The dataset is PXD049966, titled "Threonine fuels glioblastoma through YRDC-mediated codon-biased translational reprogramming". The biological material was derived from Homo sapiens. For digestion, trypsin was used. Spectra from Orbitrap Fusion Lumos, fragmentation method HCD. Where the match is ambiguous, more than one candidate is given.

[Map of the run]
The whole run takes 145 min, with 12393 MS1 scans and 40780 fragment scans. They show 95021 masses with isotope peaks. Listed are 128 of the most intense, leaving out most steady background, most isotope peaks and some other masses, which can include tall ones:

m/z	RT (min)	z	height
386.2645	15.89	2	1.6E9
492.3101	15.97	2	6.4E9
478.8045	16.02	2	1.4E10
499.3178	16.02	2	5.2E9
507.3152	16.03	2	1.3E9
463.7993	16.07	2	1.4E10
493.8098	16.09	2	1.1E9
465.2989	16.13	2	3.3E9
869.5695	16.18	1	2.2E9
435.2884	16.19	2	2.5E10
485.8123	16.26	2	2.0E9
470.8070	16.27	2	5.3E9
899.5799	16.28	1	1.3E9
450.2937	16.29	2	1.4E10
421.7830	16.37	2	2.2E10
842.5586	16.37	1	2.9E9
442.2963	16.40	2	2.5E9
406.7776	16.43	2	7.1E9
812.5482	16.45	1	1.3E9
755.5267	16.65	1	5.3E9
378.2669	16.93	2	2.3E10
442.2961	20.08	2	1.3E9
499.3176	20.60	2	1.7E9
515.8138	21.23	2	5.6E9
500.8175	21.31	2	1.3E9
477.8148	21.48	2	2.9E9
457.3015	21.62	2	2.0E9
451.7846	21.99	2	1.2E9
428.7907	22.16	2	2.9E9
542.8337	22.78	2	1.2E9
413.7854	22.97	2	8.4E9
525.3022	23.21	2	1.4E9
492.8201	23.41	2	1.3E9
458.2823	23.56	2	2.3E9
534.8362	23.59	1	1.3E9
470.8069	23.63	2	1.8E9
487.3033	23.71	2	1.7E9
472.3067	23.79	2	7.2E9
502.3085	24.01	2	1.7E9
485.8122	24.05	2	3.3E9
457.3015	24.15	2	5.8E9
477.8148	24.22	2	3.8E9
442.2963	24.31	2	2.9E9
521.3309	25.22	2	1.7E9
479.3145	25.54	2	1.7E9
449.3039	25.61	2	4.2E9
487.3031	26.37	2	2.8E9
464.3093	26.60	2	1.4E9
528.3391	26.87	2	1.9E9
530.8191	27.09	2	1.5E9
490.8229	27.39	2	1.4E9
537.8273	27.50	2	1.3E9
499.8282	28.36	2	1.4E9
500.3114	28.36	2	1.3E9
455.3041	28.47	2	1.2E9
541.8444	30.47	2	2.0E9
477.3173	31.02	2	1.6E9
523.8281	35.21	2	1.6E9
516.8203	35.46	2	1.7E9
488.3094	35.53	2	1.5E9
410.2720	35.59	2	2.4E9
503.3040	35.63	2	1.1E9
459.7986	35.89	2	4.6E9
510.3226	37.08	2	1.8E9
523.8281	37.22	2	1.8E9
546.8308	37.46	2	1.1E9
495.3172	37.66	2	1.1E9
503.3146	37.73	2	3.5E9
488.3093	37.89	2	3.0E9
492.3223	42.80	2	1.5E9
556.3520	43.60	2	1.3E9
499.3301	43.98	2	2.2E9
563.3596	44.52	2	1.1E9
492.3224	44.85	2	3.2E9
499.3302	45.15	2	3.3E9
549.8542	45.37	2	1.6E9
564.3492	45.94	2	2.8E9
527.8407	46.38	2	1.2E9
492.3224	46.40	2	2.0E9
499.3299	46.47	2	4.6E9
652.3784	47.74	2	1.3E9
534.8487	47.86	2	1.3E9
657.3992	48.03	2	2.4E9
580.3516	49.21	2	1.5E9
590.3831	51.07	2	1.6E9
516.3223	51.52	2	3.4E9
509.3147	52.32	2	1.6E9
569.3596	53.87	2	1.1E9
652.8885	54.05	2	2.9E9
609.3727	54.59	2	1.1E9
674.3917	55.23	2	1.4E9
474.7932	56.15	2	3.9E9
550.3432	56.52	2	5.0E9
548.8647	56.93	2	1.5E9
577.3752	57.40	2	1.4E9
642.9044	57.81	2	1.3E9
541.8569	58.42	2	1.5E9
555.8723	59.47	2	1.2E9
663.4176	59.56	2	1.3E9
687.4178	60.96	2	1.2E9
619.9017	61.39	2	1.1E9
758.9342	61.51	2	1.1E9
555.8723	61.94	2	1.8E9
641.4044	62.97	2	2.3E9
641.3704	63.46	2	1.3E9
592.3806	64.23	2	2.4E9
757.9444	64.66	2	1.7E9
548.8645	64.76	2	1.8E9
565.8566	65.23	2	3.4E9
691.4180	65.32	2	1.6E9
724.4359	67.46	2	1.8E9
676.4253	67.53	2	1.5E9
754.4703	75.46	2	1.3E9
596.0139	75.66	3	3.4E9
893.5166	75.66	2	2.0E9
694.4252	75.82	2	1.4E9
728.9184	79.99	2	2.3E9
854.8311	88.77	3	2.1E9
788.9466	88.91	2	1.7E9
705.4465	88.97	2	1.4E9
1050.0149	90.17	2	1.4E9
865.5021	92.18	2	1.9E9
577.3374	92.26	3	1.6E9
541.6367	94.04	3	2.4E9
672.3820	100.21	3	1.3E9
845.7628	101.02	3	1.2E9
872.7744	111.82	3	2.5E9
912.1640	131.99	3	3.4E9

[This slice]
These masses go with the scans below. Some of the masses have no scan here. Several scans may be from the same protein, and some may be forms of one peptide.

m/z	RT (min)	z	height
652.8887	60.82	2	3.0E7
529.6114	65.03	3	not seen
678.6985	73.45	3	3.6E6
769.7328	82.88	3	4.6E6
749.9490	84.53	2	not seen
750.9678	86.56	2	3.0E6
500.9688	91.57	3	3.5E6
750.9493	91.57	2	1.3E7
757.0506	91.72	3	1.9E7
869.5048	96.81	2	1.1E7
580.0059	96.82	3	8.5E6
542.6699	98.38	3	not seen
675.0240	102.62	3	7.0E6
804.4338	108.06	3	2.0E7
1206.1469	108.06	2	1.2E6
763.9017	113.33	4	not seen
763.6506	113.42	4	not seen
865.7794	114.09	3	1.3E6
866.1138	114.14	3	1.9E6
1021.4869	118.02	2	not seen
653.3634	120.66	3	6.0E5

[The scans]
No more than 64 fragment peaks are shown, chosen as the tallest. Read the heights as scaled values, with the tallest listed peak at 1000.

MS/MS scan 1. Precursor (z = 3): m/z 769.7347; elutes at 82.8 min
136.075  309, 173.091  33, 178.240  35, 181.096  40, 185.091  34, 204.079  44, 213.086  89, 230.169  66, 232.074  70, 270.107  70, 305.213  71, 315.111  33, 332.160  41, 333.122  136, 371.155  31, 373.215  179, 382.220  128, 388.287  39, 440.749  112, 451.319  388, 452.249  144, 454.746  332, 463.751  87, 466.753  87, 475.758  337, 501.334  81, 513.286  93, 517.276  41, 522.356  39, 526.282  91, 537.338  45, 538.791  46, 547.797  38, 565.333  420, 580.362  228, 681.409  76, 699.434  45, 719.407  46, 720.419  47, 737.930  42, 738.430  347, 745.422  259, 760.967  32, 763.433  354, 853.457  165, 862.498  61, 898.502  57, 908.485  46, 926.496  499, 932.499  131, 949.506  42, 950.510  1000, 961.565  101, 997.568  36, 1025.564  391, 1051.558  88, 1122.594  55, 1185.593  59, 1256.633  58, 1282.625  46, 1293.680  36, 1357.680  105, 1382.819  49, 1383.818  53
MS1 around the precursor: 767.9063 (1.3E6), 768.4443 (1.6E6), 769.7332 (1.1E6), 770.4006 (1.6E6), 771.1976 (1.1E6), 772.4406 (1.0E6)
Peak annotations:
136.075 Imm-Y
173.091 AT internal
185.091 PD-CO internal
204.079 C[Carbamidomethyl]A-CO internal
213.086 PD internal
232.074 C[Carbamidomethyl]A internal
270.107 PDG internal
305.213 tag ion
315.111 C[Carbamidomethyl]AT-H2O internal
333.122 C[Carbamidomethyl]AT internal
371.155 TPDG internal
451.319 y1
452.249 b1
466.753 y6-H2O^2
475.758 y6^2
501.334 b2-CH4SO
517.276 y7-H2O^2
526.282 y7^2
537.338 a2
565.333 b2
580.362 y2
681.409 y3
699.434 b4-CH4SO
720.419 y4-H2O
738.430 y4
745.422 b4-H2O
763.433 b4
853.457 y5
862.498 b5-CH4SO
898.502 a5
908.485 b5-H2O
926.496 b5
932.499 y6-H2O
950.510 y6
961.565 b6-CH4SO
997.568 a6
1025.564 b6
1051.558 y7
1122.594 y8
1185.593 b7
1256.633 b8
1282.625 y9
1293.680 b9-CH4SO
1357.680 b9
Match: [TMTpro]-M[Oxidation]LPTYVC[Carbamidomethyl]ATPDGTEK[TMTpro] [99%]
Protein: Hexokinase-2 (HK2, P52789)

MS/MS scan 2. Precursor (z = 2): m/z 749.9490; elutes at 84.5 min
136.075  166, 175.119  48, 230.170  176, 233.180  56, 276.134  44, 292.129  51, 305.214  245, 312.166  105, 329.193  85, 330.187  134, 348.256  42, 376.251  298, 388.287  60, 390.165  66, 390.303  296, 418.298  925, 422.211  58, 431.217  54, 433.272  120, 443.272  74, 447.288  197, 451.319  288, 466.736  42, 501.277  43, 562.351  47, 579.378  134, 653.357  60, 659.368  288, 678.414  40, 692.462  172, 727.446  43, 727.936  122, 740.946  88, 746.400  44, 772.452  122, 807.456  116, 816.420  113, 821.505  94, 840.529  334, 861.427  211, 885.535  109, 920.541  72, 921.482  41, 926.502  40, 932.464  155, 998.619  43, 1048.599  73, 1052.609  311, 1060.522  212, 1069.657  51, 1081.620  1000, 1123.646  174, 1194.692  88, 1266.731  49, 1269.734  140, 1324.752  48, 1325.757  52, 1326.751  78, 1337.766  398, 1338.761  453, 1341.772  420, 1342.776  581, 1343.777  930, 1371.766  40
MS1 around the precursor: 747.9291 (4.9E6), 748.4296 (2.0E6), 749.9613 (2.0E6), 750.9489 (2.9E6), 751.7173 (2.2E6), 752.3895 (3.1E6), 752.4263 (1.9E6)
Peak annotations:
175.119 y1
305.214 tag ion
312.166 y3-NH3
329.193 y3
348.256 a1
376.251 b1
447.288 b2
501.277 y5
659.368 b4
727.446 y7
740.946 parent-H2O^2
772.452 b5
840.529 y8
885.535 b6
998.619 b7
1052.609 y10
1069.657 b8
1123.646 y11
Match: [TMTpro]-AAPDILIATPGR [99%]
Protein: Probable ATP-dependent RNA helicase DDX27 (DDX27, Q96GQ7)

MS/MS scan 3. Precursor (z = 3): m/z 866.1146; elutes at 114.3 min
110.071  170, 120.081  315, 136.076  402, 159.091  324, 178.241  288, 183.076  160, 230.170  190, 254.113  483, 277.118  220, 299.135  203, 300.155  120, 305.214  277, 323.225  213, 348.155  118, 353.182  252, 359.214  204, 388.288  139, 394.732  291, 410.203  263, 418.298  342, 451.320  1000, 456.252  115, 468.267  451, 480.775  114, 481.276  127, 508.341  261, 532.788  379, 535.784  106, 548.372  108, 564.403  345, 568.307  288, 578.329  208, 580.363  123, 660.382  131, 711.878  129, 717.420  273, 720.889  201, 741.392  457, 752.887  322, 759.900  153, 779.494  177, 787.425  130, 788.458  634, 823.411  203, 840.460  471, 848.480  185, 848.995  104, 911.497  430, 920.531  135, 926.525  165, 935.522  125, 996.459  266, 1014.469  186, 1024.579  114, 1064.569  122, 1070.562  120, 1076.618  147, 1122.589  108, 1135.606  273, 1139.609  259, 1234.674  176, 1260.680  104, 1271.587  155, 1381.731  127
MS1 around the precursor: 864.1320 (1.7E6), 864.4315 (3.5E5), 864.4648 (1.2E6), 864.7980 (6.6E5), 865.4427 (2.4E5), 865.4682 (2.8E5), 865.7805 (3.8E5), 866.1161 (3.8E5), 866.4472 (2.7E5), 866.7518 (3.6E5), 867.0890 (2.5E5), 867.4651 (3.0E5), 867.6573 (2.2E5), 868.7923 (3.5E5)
Peak annotations:
136.076 Imm-Y
159.091 Imm-W
305.214 tag ion
451.320 y1
564.403 y2
779.494 y4
926.525 y5
996.459 b7-H2O
1014.469 b7
1271.587 b9
Match: [TMTpro]-EGTYDGSWALADVM[Oxidation]SQLK[TMTpro] isolated at M+1 [85%] / something else [15%]
Protein: Probable ATP-dependent RNA helicase DDX27 (DDX27, Q96GQ7)

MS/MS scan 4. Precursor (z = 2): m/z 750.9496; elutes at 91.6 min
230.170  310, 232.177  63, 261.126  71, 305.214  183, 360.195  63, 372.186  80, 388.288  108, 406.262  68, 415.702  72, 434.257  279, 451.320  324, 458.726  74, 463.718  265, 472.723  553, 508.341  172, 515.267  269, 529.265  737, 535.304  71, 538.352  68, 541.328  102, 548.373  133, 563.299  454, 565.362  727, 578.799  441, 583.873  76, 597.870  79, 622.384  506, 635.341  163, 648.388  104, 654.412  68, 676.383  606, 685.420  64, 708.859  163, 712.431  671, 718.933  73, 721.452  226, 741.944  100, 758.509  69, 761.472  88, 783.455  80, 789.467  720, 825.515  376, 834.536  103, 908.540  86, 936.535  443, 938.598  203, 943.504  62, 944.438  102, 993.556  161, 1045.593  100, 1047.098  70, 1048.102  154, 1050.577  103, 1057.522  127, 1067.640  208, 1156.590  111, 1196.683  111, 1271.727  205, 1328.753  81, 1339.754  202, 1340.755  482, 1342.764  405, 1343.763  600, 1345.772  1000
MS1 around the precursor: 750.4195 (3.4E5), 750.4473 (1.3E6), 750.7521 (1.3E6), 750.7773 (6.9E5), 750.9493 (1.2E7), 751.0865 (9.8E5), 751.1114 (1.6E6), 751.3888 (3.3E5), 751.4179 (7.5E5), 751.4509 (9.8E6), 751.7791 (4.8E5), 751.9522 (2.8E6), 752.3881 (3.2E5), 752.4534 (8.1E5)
Peak annotations:
305.214 tag ion
406.262 a1
434.257 b1
451.320 y1
508.341 y2
535.304 a2
563.299 b2
565.362 y3
648.388 a3
676.383 b3
712.431 y4
741.944 parent-H2O^2
761.472 a4
789.467 b4
825.515 y5
908.540 a5
936.535 b5
938.598 y6
993.556 b6
1050.577 b7
1067.640 y7
Match: [TMTpro]-EELLFGGK[TMTpro] [99%]
Protein: Hexokinase-2 (HK2, P52789)
Likely also present: [TMTpro]-DHADSNIVIM[Oxidation]LVGNK[TMTpro] (3+), giving y3 622.384, y4 721.452, y5 834.536, b6 944.438, b7 1057.522, b8 1156.590

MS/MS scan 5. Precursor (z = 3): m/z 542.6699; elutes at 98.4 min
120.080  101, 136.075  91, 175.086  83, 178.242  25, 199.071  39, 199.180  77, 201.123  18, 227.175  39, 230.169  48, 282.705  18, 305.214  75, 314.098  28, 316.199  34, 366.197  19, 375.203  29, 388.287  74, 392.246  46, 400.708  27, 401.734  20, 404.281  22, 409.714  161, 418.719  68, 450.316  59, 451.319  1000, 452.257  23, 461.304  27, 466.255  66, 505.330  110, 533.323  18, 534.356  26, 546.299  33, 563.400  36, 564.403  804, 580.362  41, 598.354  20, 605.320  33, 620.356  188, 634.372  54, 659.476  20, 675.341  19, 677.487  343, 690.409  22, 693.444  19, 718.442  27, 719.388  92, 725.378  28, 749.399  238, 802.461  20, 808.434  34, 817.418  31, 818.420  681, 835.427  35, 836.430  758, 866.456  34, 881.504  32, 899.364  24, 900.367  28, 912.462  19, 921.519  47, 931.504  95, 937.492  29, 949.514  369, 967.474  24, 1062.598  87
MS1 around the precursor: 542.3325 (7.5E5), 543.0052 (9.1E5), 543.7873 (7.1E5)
Peak annotations:
199.180 IL-CO internal
201.123 SI internal
227.175 IL internal
282.705 y2^2
305.214 tag ion
392.246 b1
451.319 y1
505.330 b2
564.403 y2
620.356 b3
659.476 y3-H2O
677.487 y3
749.399 b4
808.434 a5
818.420 b5-H2O
836.430 b5
921.519 a6
931.504 b6-H2O
949.514 b6
1062.598 b7
Match: [TMTpro]-SLDESILLK[TMTpro] [99%]
Protein: Hexokinase-2 (HK2, P52789)

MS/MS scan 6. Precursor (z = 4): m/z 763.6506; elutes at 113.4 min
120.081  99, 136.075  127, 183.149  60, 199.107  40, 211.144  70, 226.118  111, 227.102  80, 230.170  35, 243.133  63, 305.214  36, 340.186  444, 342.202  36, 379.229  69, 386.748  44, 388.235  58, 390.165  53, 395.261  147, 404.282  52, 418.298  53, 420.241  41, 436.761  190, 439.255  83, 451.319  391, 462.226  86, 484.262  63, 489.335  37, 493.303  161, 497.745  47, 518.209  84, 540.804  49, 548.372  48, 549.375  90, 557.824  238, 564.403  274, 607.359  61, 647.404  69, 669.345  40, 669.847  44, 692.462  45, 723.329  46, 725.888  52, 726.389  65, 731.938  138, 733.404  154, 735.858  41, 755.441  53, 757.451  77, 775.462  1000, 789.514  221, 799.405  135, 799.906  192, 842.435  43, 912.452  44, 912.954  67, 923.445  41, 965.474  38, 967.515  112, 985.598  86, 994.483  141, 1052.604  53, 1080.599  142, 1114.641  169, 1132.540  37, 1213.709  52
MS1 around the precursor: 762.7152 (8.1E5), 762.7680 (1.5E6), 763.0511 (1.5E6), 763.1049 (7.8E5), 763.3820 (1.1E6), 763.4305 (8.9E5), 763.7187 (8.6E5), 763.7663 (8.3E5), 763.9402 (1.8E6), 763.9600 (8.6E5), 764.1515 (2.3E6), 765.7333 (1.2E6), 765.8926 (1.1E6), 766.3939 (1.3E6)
Peak annotations:
120.081 Imm-F
136.075 Imm-Y
305.214 tag ion
386.748 y4-NH3^2
390.165 PEY internal
395.261 y4^2
420.241 b1
451.319 y1
484.262 b6^2
518.209 PC[Carbamidomethyl]LM[Oxidation] internal
540.804 b7^2
564.403 y2
669.345 b9^2
669.847 b9^2+i
692.462 y3
725.888 b10^2
726.389 b10^2+i
733.404 b4
789.514 y4
799.405 b11^2
799.906 b11^2+i
912.452 b13^2
912.954 b13^2+i
967.515 b6
1052.604 a7
1080.599 b7
Match: [TMTpro]-DIAEPHIPC[Carbamidomethyl]LM[Oxidation]PEYFEPQIK[TMTpro] [99%]
Protein: Small ribosomal subunit protein mS39 (PTCD3, Q96EY7)

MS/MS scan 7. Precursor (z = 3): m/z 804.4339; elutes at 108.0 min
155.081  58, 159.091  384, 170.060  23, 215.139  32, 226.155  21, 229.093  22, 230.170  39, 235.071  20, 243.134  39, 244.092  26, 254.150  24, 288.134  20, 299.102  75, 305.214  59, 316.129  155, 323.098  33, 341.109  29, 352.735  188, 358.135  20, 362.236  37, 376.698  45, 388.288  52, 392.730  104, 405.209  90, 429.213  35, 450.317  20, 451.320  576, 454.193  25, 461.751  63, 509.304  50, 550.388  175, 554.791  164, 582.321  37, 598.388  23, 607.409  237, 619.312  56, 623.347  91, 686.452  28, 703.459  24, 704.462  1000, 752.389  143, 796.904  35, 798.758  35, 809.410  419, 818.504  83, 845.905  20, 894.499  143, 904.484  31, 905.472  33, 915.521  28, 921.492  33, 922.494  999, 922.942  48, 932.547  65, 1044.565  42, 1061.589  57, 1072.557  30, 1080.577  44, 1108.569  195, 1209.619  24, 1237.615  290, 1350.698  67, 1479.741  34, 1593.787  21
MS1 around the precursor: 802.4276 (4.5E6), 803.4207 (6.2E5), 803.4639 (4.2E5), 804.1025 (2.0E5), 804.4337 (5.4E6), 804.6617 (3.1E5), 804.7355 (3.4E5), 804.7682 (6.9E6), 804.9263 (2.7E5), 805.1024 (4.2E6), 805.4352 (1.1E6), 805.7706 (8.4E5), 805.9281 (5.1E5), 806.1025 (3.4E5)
Peak annotations:
155.081 PG internal
159.091 Imm-W
215.139 EI-CO internal
229.093 NN internal
243.134 EI internal
244.092 NE internal
254.150 PGV internal
288.134 WE-CO internal
305.214 tag ion
316.129 WE internal
352.735 y4^2
358.135 ENN internal
362.236 b1
429.213 LWE internal
451.320 y1
509.304 b2
550.388 y2
607.409 y3
623.347 b3
686.452 y4-H2O
704.462 y4
752.389 b4
798.758 parent-NH3^3
809.410 b5
818.504 y5
894.499 a6
904.484 b6-H2O
905.472 b6-NH3
915.521 y6-NH3
922.494 b6
932.547 y6
1044.565 y7-NH3
1061.589 y7
1080.577 a7
1108.569 b7
1209.619 a8
1237.615 b8
1350.698 b9
1479.741 b10
1593.787 b11
Match: [TMTpro]-GFNEGLWEIENNPGVK[TMTpro] [99%]
Protein: Hepatoma-derived growth factor-related protein 3 (HDGFL3, Q9Y3E1)

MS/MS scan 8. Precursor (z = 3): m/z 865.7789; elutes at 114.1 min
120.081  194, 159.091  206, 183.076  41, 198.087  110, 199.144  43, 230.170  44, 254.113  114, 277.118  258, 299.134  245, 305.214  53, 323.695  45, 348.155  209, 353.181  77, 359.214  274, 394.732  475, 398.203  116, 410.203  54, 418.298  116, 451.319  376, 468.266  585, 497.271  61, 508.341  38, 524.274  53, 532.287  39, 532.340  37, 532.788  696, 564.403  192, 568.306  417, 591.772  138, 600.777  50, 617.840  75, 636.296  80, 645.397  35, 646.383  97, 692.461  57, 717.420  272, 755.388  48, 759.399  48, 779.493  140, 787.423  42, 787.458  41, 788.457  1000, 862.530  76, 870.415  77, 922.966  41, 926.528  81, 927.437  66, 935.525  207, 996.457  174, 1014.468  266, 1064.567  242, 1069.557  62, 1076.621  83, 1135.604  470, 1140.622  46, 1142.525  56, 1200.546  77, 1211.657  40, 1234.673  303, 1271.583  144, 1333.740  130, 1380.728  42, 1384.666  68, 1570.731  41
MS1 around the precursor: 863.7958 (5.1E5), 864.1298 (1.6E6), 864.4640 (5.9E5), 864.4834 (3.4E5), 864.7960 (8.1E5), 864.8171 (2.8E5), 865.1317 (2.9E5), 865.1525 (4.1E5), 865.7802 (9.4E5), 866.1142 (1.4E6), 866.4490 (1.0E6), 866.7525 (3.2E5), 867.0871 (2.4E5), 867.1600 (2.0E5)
Peak annotations:
159.091 Imm-W
305.214 tag ion
451.319 y1
564.403 y2
692.461 y3
755.388 b4
779.493 y4
862.530 y5-CH4SO
870.415 b5
926.528 y5
927.437 b6
996.457 b7-H2O
1014.468 b7
1076.621 y7-CH4SO
1140.622 y7
1200.546 b8
1211.657 y8
1271.583 b9
1384.666 b10
1570.731 b12
Match: [TMTpro]-EGTYDGSWALADVM[Oxidation]SQLK[TMTpro] [99%]
Protein: Probable ATP-dependent RNA helicase DDX27 (DDX27, Q96GQ7)

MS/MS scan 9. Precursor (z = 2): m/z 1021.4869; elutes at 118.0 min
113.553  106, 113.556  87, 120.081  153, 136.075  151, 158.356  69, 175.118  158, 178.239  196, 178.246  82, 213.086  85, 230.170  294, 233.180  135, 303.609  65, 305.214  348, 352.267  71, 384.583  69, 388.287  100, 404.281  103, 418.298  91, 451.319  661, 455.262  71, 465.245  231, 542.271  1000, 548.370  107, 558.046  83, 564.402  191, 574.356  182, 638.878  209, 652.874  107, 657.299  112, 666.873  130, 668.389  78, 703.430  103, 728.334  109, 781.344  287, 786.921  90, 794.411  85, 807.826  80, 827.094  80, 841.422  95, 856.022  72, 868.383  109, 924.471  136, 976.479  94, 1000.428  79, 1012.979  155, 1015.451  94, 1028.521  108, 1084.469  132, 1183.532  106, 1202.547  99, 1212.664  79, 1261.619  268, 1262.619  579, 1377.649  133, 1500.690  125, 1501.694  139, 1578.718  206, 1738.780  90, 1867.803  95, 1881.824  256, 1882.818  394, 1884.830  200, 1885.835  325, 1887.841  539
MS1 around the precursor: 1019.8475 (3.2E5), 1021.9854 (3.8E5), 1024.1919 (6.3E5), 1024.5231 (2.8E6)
Peak annotations:
120.081 Imm-F
136.075 Imm-Y
175.118 y1
305.214 tag ion
465.245 b1
542.271 y4
657.299 y5
728.334 y6
781.344 b4
841.422 y7
868.383 b5
1012.979 parent-NH3^2
1015.451 b6
1084.469 b7-H2O
1183.532 b8-H2O
1261.619 y11
1500.690 b11
1501.694 b11+i
Match: [TMTpro]-C[Carbamidomethyl]SNDSFSVIADYFGR [99%]
Protein: Vacuolar protein sorting-associated protein 11 homolog (VPS11, Q9H270)

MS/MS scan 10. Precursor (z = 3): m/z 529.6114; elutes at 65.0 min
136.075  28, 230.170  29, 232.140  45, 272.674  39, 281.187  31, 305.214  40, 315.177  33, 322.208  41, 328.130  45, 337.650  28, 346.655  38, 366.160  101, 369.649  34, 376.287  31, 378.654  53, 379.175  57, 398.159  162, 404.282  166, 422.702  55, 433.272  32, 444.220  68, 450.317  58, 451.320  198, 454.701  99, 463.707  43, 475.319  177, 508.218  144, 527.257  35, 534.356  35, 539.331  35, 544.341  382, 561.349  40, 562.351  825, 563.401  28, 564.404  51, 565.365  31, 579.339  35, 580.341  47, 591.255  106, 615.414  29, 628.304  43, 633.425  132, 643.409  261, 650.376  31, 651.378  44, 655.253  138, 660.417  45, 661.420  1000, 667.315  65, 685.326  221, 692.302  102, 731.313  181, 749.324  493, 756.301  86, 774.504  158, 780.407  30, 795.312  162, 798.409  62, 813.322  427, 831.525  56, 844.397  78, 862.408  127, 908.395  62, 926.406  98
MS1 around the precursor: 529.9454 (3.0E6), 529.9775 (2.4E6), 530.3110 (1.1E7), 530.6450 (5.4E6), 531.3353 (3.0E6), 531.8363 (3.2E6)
Peak annotations:
232.140 y2
305.214 tag ion
315.177 y3-CH4SO
328.130 y5^2
346.655 y6-CH4SO^2
369.649 y6-H2O^2
376.287 a1
378.654 y6^2
379.175 y3
398.159 y7-H2O^2
404.282 b1
444.220 y4-CH4SO
454.701 y8-H2O^2
463.707 y8^2
475.319 b2
508.218 y4
534.356 a3
544.341 b3-H2O
562.351 b3
591.255 y5-CH4SO
633.425 a4
643.409 b4-H2O
655.253 y5
661.420 b4
692.302 y6-CH4SO
749.324 y7-CH4SO
756.301 y6
774.504 b5
795.312 y7-H2O
813.322 y7
831.525 b6
862.408 y8-CH4SO
908.395 y8-H2O
926.406 y8
Match: [TMTpro]-VASVLGTM[Oxidation]EM[Oxidation]GR [99%]
Protein: Aflatoxin B1 aldehyde reductase member 2 (AKR7A2, O43488)

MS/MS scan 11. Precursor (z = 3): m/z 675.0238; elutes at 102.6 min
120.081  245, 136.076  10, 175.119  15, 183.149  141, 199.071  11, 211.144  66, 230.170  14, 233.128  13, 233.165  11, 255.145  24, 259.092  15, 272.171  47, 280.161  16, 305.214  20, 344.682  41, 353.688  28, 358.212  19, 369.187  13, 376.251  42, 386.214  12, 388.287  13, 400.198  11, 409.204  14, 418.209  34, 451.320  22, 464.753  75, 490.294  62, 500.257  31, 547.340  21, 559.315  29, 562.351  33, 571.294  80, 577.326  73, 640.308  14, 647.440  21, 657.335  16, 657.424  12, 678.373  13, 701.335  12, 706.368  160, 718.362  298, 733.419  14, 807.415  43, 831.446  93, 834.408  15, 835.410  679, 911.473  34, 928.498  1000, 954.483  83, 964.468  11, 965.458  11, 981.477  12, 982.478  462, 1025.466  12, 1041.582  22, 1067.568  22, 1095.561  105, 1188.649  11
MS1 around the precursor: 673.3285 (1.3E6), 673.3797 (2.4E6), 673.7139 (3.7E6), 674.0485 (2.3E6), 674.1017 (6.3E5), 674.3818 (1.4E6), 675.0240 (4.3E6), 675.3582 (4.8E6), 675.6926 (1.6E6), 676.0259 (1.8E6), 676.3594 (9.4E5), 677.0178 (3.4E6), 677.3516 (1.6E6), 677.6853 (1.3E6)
Peak annotations:
120.081 Imm-F
175.119 y1
183.149 IP-CO internal
211.144 IP internal
255.145 y2-NH3
259.092 EE internal
272.171 y2
305.214 tag ion
358.212 FIP internal
369.187 y3-NH3
376.251 b1
386.214 y3
464.753 y8^2
490.294 b2
500.257 y4
559.315 b3-H2O
571.294 y5
577.326 b3
657.335 PIFANN internal
678.373 a4
701.335 y6-NH3
706.368 b4
718.362 y6
807.415 a5
831.446 y7
835.410 b5
911.473 y8-NH3
928.498 y8
954.483 a6
964.468 b6-H2O
965.458 b6-NH3
982.478 b6
1041.582 y9
1067.568 a7
1095.561 b7
1188.649 y10
Match: [TMTpro]-ANSEEFIPIFANNPR [99%]
Protein: Vacuolar protein sorting-associated protein 11 homolog (VPS11, Q9H270)

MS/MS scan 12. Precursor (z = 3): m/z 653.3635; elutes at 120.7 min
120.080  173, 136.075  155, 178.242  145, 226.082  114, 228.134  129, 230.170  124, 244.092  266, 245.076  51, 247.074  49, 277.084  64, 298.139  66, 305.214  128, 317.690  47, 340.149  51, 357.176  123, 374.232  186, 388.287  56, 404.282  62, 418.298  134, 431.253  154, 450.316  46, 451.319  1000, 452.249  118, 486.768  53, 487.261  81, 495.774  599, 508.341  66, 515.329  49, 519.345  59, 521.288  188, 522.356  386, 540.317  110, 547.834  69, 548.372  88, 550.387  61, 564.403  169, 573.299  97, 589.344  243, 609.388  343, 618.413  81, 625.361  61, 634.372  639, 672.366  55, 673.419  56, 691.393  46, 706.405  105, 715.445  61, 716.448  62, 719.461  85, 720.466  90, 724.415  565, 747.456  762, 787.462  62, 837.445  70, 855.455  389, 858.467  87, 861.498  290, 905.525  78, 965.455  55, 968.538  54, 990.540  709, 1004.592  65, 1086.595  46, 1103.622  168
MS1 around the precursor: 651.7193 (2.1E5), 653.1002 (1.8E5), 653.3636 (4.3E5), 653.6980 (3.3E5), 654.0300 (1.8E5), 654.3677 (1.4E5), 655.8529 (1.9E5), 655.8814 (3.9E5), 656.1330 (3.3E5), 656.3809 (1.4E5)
Peak annotations:
226.082 NE-H2O internal
228.134 LN internal
244.092 NE internal
247.074 MD internal
305.214 tag ion
357.176 LNE internal
451.319 y1
521.288 b2
522.356 y2
609.388 y3
634.372 b3
706.405 y4-H2O
719.461 a4
724.415 y4
747.456 b4
837.445 y5-H2O
855.455 y5
861.498 b5
968.538 y6
990.540 b6
1086.595 b7-NH3
1103.622 b7
Match: [TMTpro]-SELLNELMDSAK[TMTpro] [99%]
Protein: Small ribosomal subunit protein mS39 (PTCD3, Q96EY7)

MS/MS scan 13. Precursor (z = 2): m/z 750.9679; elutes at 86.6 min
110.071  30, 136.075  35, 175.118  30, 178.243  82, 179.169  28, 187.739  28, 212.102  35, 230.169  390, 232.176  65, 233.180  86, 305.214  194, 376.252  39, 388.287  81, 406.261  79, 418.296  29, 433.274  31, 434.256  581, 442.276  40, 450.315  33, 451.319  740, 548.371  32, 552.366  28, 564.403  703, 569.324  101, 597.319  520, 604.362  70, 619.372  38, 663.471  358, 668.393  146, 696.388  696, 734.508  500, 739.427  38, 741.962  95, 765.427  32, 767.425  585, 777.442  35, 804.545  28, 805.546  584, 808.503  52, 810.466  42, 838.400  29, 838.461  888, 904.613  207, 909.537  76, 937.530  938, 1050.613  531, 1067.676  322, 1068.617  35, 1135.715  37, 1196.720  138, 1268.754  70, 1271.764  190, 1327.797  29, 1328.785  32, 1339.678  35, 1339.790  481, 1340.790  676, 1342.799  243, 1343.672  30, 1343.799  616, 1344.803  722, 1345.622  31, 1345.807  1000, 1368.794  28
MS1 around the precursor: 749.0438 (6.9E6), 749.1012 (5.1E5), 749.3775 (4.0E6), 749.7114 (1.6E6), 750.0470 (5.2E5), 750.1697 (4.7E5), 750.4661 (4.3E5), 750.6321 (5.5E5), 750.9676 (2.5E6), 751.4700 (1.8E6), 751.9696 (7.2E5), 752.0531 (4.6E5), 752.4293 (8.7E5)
Peak annotations:
136.075 Imm-Y
305.214 tag ion
406.261 a1
434.256 b1
451.319 y1
564.403 y2
569.324 a2
597.319 b2
663.471 y3
668.393 a3
696.388 b3
734.508 y4
739.427 a4
741.962 parent-H2O^2
767.425 b4
805.546 y5
810.466 a5
838.461 b5
904.613 y6
909.537 a6
937.530 b6
1050.613 b7
1067.676 y7
Match: [TMTpro]-EYVAAVLK[TMTpro] [99%]
Protein: Vacuolar protein sorting-associated protein 11 homolog (VPS11, Q9H270)

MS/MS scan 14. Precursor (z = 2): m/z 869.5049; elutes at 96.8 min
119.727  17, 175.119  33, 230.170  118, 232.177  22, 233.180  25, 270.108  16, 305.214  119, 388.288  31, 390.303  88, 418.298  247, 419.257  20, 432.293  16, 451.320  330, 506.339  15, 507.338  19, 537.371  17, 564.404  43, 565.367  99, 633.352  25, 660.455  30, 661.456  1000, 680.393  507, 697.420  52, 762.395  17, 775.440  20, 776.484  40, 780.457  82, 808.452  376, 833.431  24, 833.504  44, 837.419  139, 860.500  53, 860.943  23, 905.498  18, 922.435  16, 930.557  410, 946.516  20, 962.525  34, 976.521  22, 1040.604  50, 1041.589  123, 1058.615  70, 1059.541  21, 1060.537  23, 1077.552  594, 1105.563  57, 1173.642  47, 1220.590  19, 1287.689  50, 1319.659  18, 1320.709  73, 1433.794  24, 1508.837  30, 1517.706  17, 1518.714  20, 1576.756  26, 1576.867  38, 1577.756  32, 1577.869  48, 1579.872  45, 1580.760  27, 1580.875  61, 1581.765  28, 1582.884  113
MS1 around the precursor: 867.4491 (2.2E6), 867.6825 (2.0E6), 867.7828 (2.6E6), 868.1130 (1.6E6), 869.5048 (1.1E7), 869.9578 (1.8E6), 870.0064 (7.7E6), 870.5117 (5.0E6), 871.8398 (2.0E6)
Peak annotations:
270.108 PGD internal
305.214 tag ion
390.303 a1
418.298 b1
451.320 y1
537.371 a2
564.404 y2
565.367 b2
661.456 y3
680.393 b3
776.484 y4
780.457 a4
808.452 b4
833.504 y5
860.500 parent-H2O^2
905.498 b5
930.557 y6
962.525 b6
1040.604 y7-H2O
1041.589 y7-NH3
1058.615 y7
1059.541 b7-H2O
1060.537 b7-H2O+i
1077.552 b7
1173.642 y8
1287.689 b9
1320.709 y9
Match: [TMTpro]-LFDQPGDPLK[TMTpro] [99%]
Protein: Small ribosomal subunit protein mS39 (PTCD3, Q96EY7)

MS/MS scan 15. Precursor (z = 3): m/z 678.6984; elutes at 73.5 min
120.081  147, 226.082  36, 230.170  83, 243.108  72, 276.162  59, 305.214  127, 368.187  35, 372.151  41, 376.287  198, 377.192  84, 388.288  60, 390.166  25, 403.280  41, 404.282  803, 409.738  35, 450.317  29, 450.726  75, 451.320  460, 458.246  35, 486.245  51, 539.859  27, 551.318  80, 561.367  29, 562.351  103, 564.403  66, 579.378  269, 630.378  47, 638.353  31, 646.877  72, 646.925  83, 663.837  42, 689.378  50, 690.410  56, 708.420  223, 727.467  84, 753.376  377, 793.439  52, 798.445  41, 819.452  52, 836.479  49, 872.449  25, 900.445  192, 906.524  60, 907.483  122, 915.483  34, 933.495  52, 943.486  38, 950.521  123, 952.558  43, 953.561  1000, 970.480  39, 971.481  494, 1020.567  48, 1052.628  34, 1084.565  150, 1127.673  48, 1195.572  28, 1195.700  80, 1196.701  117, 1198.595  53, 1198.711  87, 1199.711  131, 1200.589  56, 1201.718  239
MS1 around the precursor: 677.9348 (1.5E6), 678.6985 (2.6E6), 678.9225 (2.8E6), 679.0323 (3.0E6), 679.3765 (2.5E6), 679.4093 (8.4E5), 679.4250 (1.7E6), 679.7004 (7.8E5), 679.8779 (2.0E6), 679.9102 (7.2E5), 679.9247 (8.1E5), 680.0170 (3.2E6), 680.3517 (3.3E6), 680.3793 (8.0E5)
Peak annotations:
120.081 Imm-F
243.108 NQ internal
305.214 tag ion
372.151 NQE internal
376.287 a1
404.282 b1
409.738 y4-H2O^2
451.320 y1
551.318 b2
561.367 y2-H2O
562.351 y2-NH3
579.378 y2
638.353 b3
689.378 b4-CH4SO
690.410 y3-H2O
708.420 y3
753.376 b4
819.452 y4-NH3
836.479 y4
872.449 a5
900.445 b5
907.483 b6-CH4SO
933.495 y5-NH3
943.486 a6
950.521 y5
971.481 b6
1020.567 b7-CH4SO
1084.565 b7
Match: [TMTpro]-VM[Oxidation]SDFAINQEQK[TMTpro] [99%]
Protein: Small ribosomal subunit protein mS39 (PTCD3, Q96EY7)

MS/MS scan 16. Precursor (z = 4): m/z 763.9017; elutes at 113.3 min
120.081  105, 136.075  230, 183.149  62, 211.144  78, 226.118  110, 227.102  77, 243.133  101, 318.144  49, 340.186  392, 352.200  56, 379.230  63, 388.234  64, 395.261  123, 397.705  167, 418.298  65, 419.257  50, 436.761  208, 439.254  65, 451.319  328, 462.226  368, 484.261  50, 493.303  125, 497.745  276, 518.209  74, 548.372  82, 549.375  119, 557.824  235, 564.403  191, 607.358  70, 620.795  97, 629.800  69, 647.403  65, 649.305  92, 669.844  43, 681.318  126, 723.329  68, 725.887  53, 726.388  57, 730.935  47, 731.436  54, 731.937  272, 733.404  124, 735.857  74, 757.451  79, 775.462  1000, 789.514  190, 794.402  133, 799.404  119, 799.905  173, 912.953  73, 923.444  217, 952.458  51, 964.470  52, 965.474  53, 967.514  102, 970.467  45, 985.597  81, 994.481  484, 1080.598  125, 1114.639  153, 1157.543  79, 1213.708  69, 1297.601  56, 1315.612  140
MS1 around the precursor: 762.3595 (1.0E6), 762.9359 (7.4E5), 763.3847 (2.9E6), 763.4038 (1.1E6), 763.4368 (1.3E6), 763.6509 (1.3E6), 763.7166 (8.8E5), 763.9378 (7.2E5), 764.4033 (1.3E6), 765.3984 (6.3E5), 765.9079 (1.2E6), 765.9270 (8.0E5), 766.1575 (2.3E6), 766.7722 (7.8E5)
Peak annotations:
120.081 Imm-F
136.075 Imm-Y
395.261 y4^2
451.319 y1
484.261 b6^2
564.403 y2
725.887 b10^2
726.388 b10^2+i
733.404 b4
789.514 y4
799.404 b11^2
799.905 b11^2+i
967.514 b6
1080.598 b7
Match: [TMTpro]-DIAEPHIPC[Carbamidomethyl]LM[Oxidation]PEYFEPQIK[TMTpro] isolated at M+1 [90%]
Protein: Small ribosomal subunit protein mS39 (PTCD3, Q96EY7)

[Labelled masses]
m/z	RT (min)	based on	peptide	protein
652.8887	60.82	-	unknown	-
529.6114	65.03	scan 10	[TMTpro]-VASVLGTM[Oxidation]EM[Oxidation]GR	AKR7A2
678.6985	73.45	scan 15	[TMTpro]-VM[Oxidation]SDFAINQEQK[TMTpro]	PTCD3
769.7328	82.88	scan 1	[TMTpro]-M[Oxidation]LPTYVC[Carbamidomethyl]ATPDGTEK[TMTpro]	HK2
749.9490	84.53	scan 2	[TMTpro]-AAPDILIATPGR	DDX27
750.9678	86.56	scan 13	[TMTpro]-EYVAAVLK[TMTpro]	VPS11
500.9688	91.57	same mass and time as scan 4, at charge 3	[TMTpro]-EELLFGGK[TMTpro]	HK2
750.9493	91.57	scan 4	[TMTpro]-EELLFGGK[TMTpro]	HK2
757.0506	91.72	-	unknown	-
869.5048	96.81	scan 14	[TMTpro]-LFDQPGDPLK[TMTpro]	PTCD3
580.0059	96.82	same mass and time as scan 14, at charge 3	[TMTpro]-LFDQPGDPLK[TMTpro]	PTCD3
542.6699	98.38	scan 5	[TMTpro]-SLDESILLK[TMTpro]	HK2
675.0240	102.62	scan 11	[TMTpro]-ANSEEFIPIFANNPR	VPS11
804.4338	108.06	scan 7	[TMTpro]-GFNEGLWEIENNPGVK[TMTpro]	HDGFL3
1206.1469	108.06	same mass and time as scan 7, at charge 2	[TMTpro]-GFNEGLWEIENNPGVK[TMTpro]	HDGFL3
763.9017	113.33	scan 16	[TMTpro]-DIAEPHIPC[Carbamidomethyl]LM[Oxidation]PEYFEPQIK[TMTpro] isolated at M+1	PTCD3
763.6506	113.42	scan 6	[TMTpro]-DIAEPHIPC[Carbamidomethyl]LM[Oxidation]PEYFEPQIK[TMTpro]	PTCD3
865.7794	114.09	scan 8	[TMTpro]-EGTYDGSWALADVM[Oxidation]SQLK[TMTpro]	DDX27
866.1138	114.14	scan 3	[TMTpro]-EGTYDGSWALADVM[Oxidation]SQLK[TMTpro] isolated at M+1	DDX27
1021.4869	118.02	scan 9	[TMTpro]-C[Carbamidomethyl]SNDSFSVIADYFGR	VPS11
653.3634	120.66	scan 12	[TMTpro]-SELLNELMDSAK[TMTpro]	PTCD3

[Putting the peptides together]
- Scans 1, 4 and 5: 3 peptides of Hexokinase-2 (HK2, P52789). These scans cover residues 316-323, 511-525 and 610-618 of its 917 residues.
- Scans 2, 3 and 8: 2 peptides of Probable ATP-dependent RNA helicase DDX27 (DDX27, Q96GQ7). These scans cover residues 61-78 and 307-318 of its 765 residues.
- Scans 6, 12, 14, 15 and 16: 4 peptides of Small ribosomal subunit protein mS39 (PTCD3, Q96EY7). These scans cover residues 131-150, 378-387, 608-619 and 649-660 of its 689 residues.
- Scans 9, 11 and 13: 3 peptides of Vacuolar protein sorting-associated protein 11 homolog (VPS11, Q9H270). These scans cover residues 588-602, 736-743 and 890-904 of its 941 residues.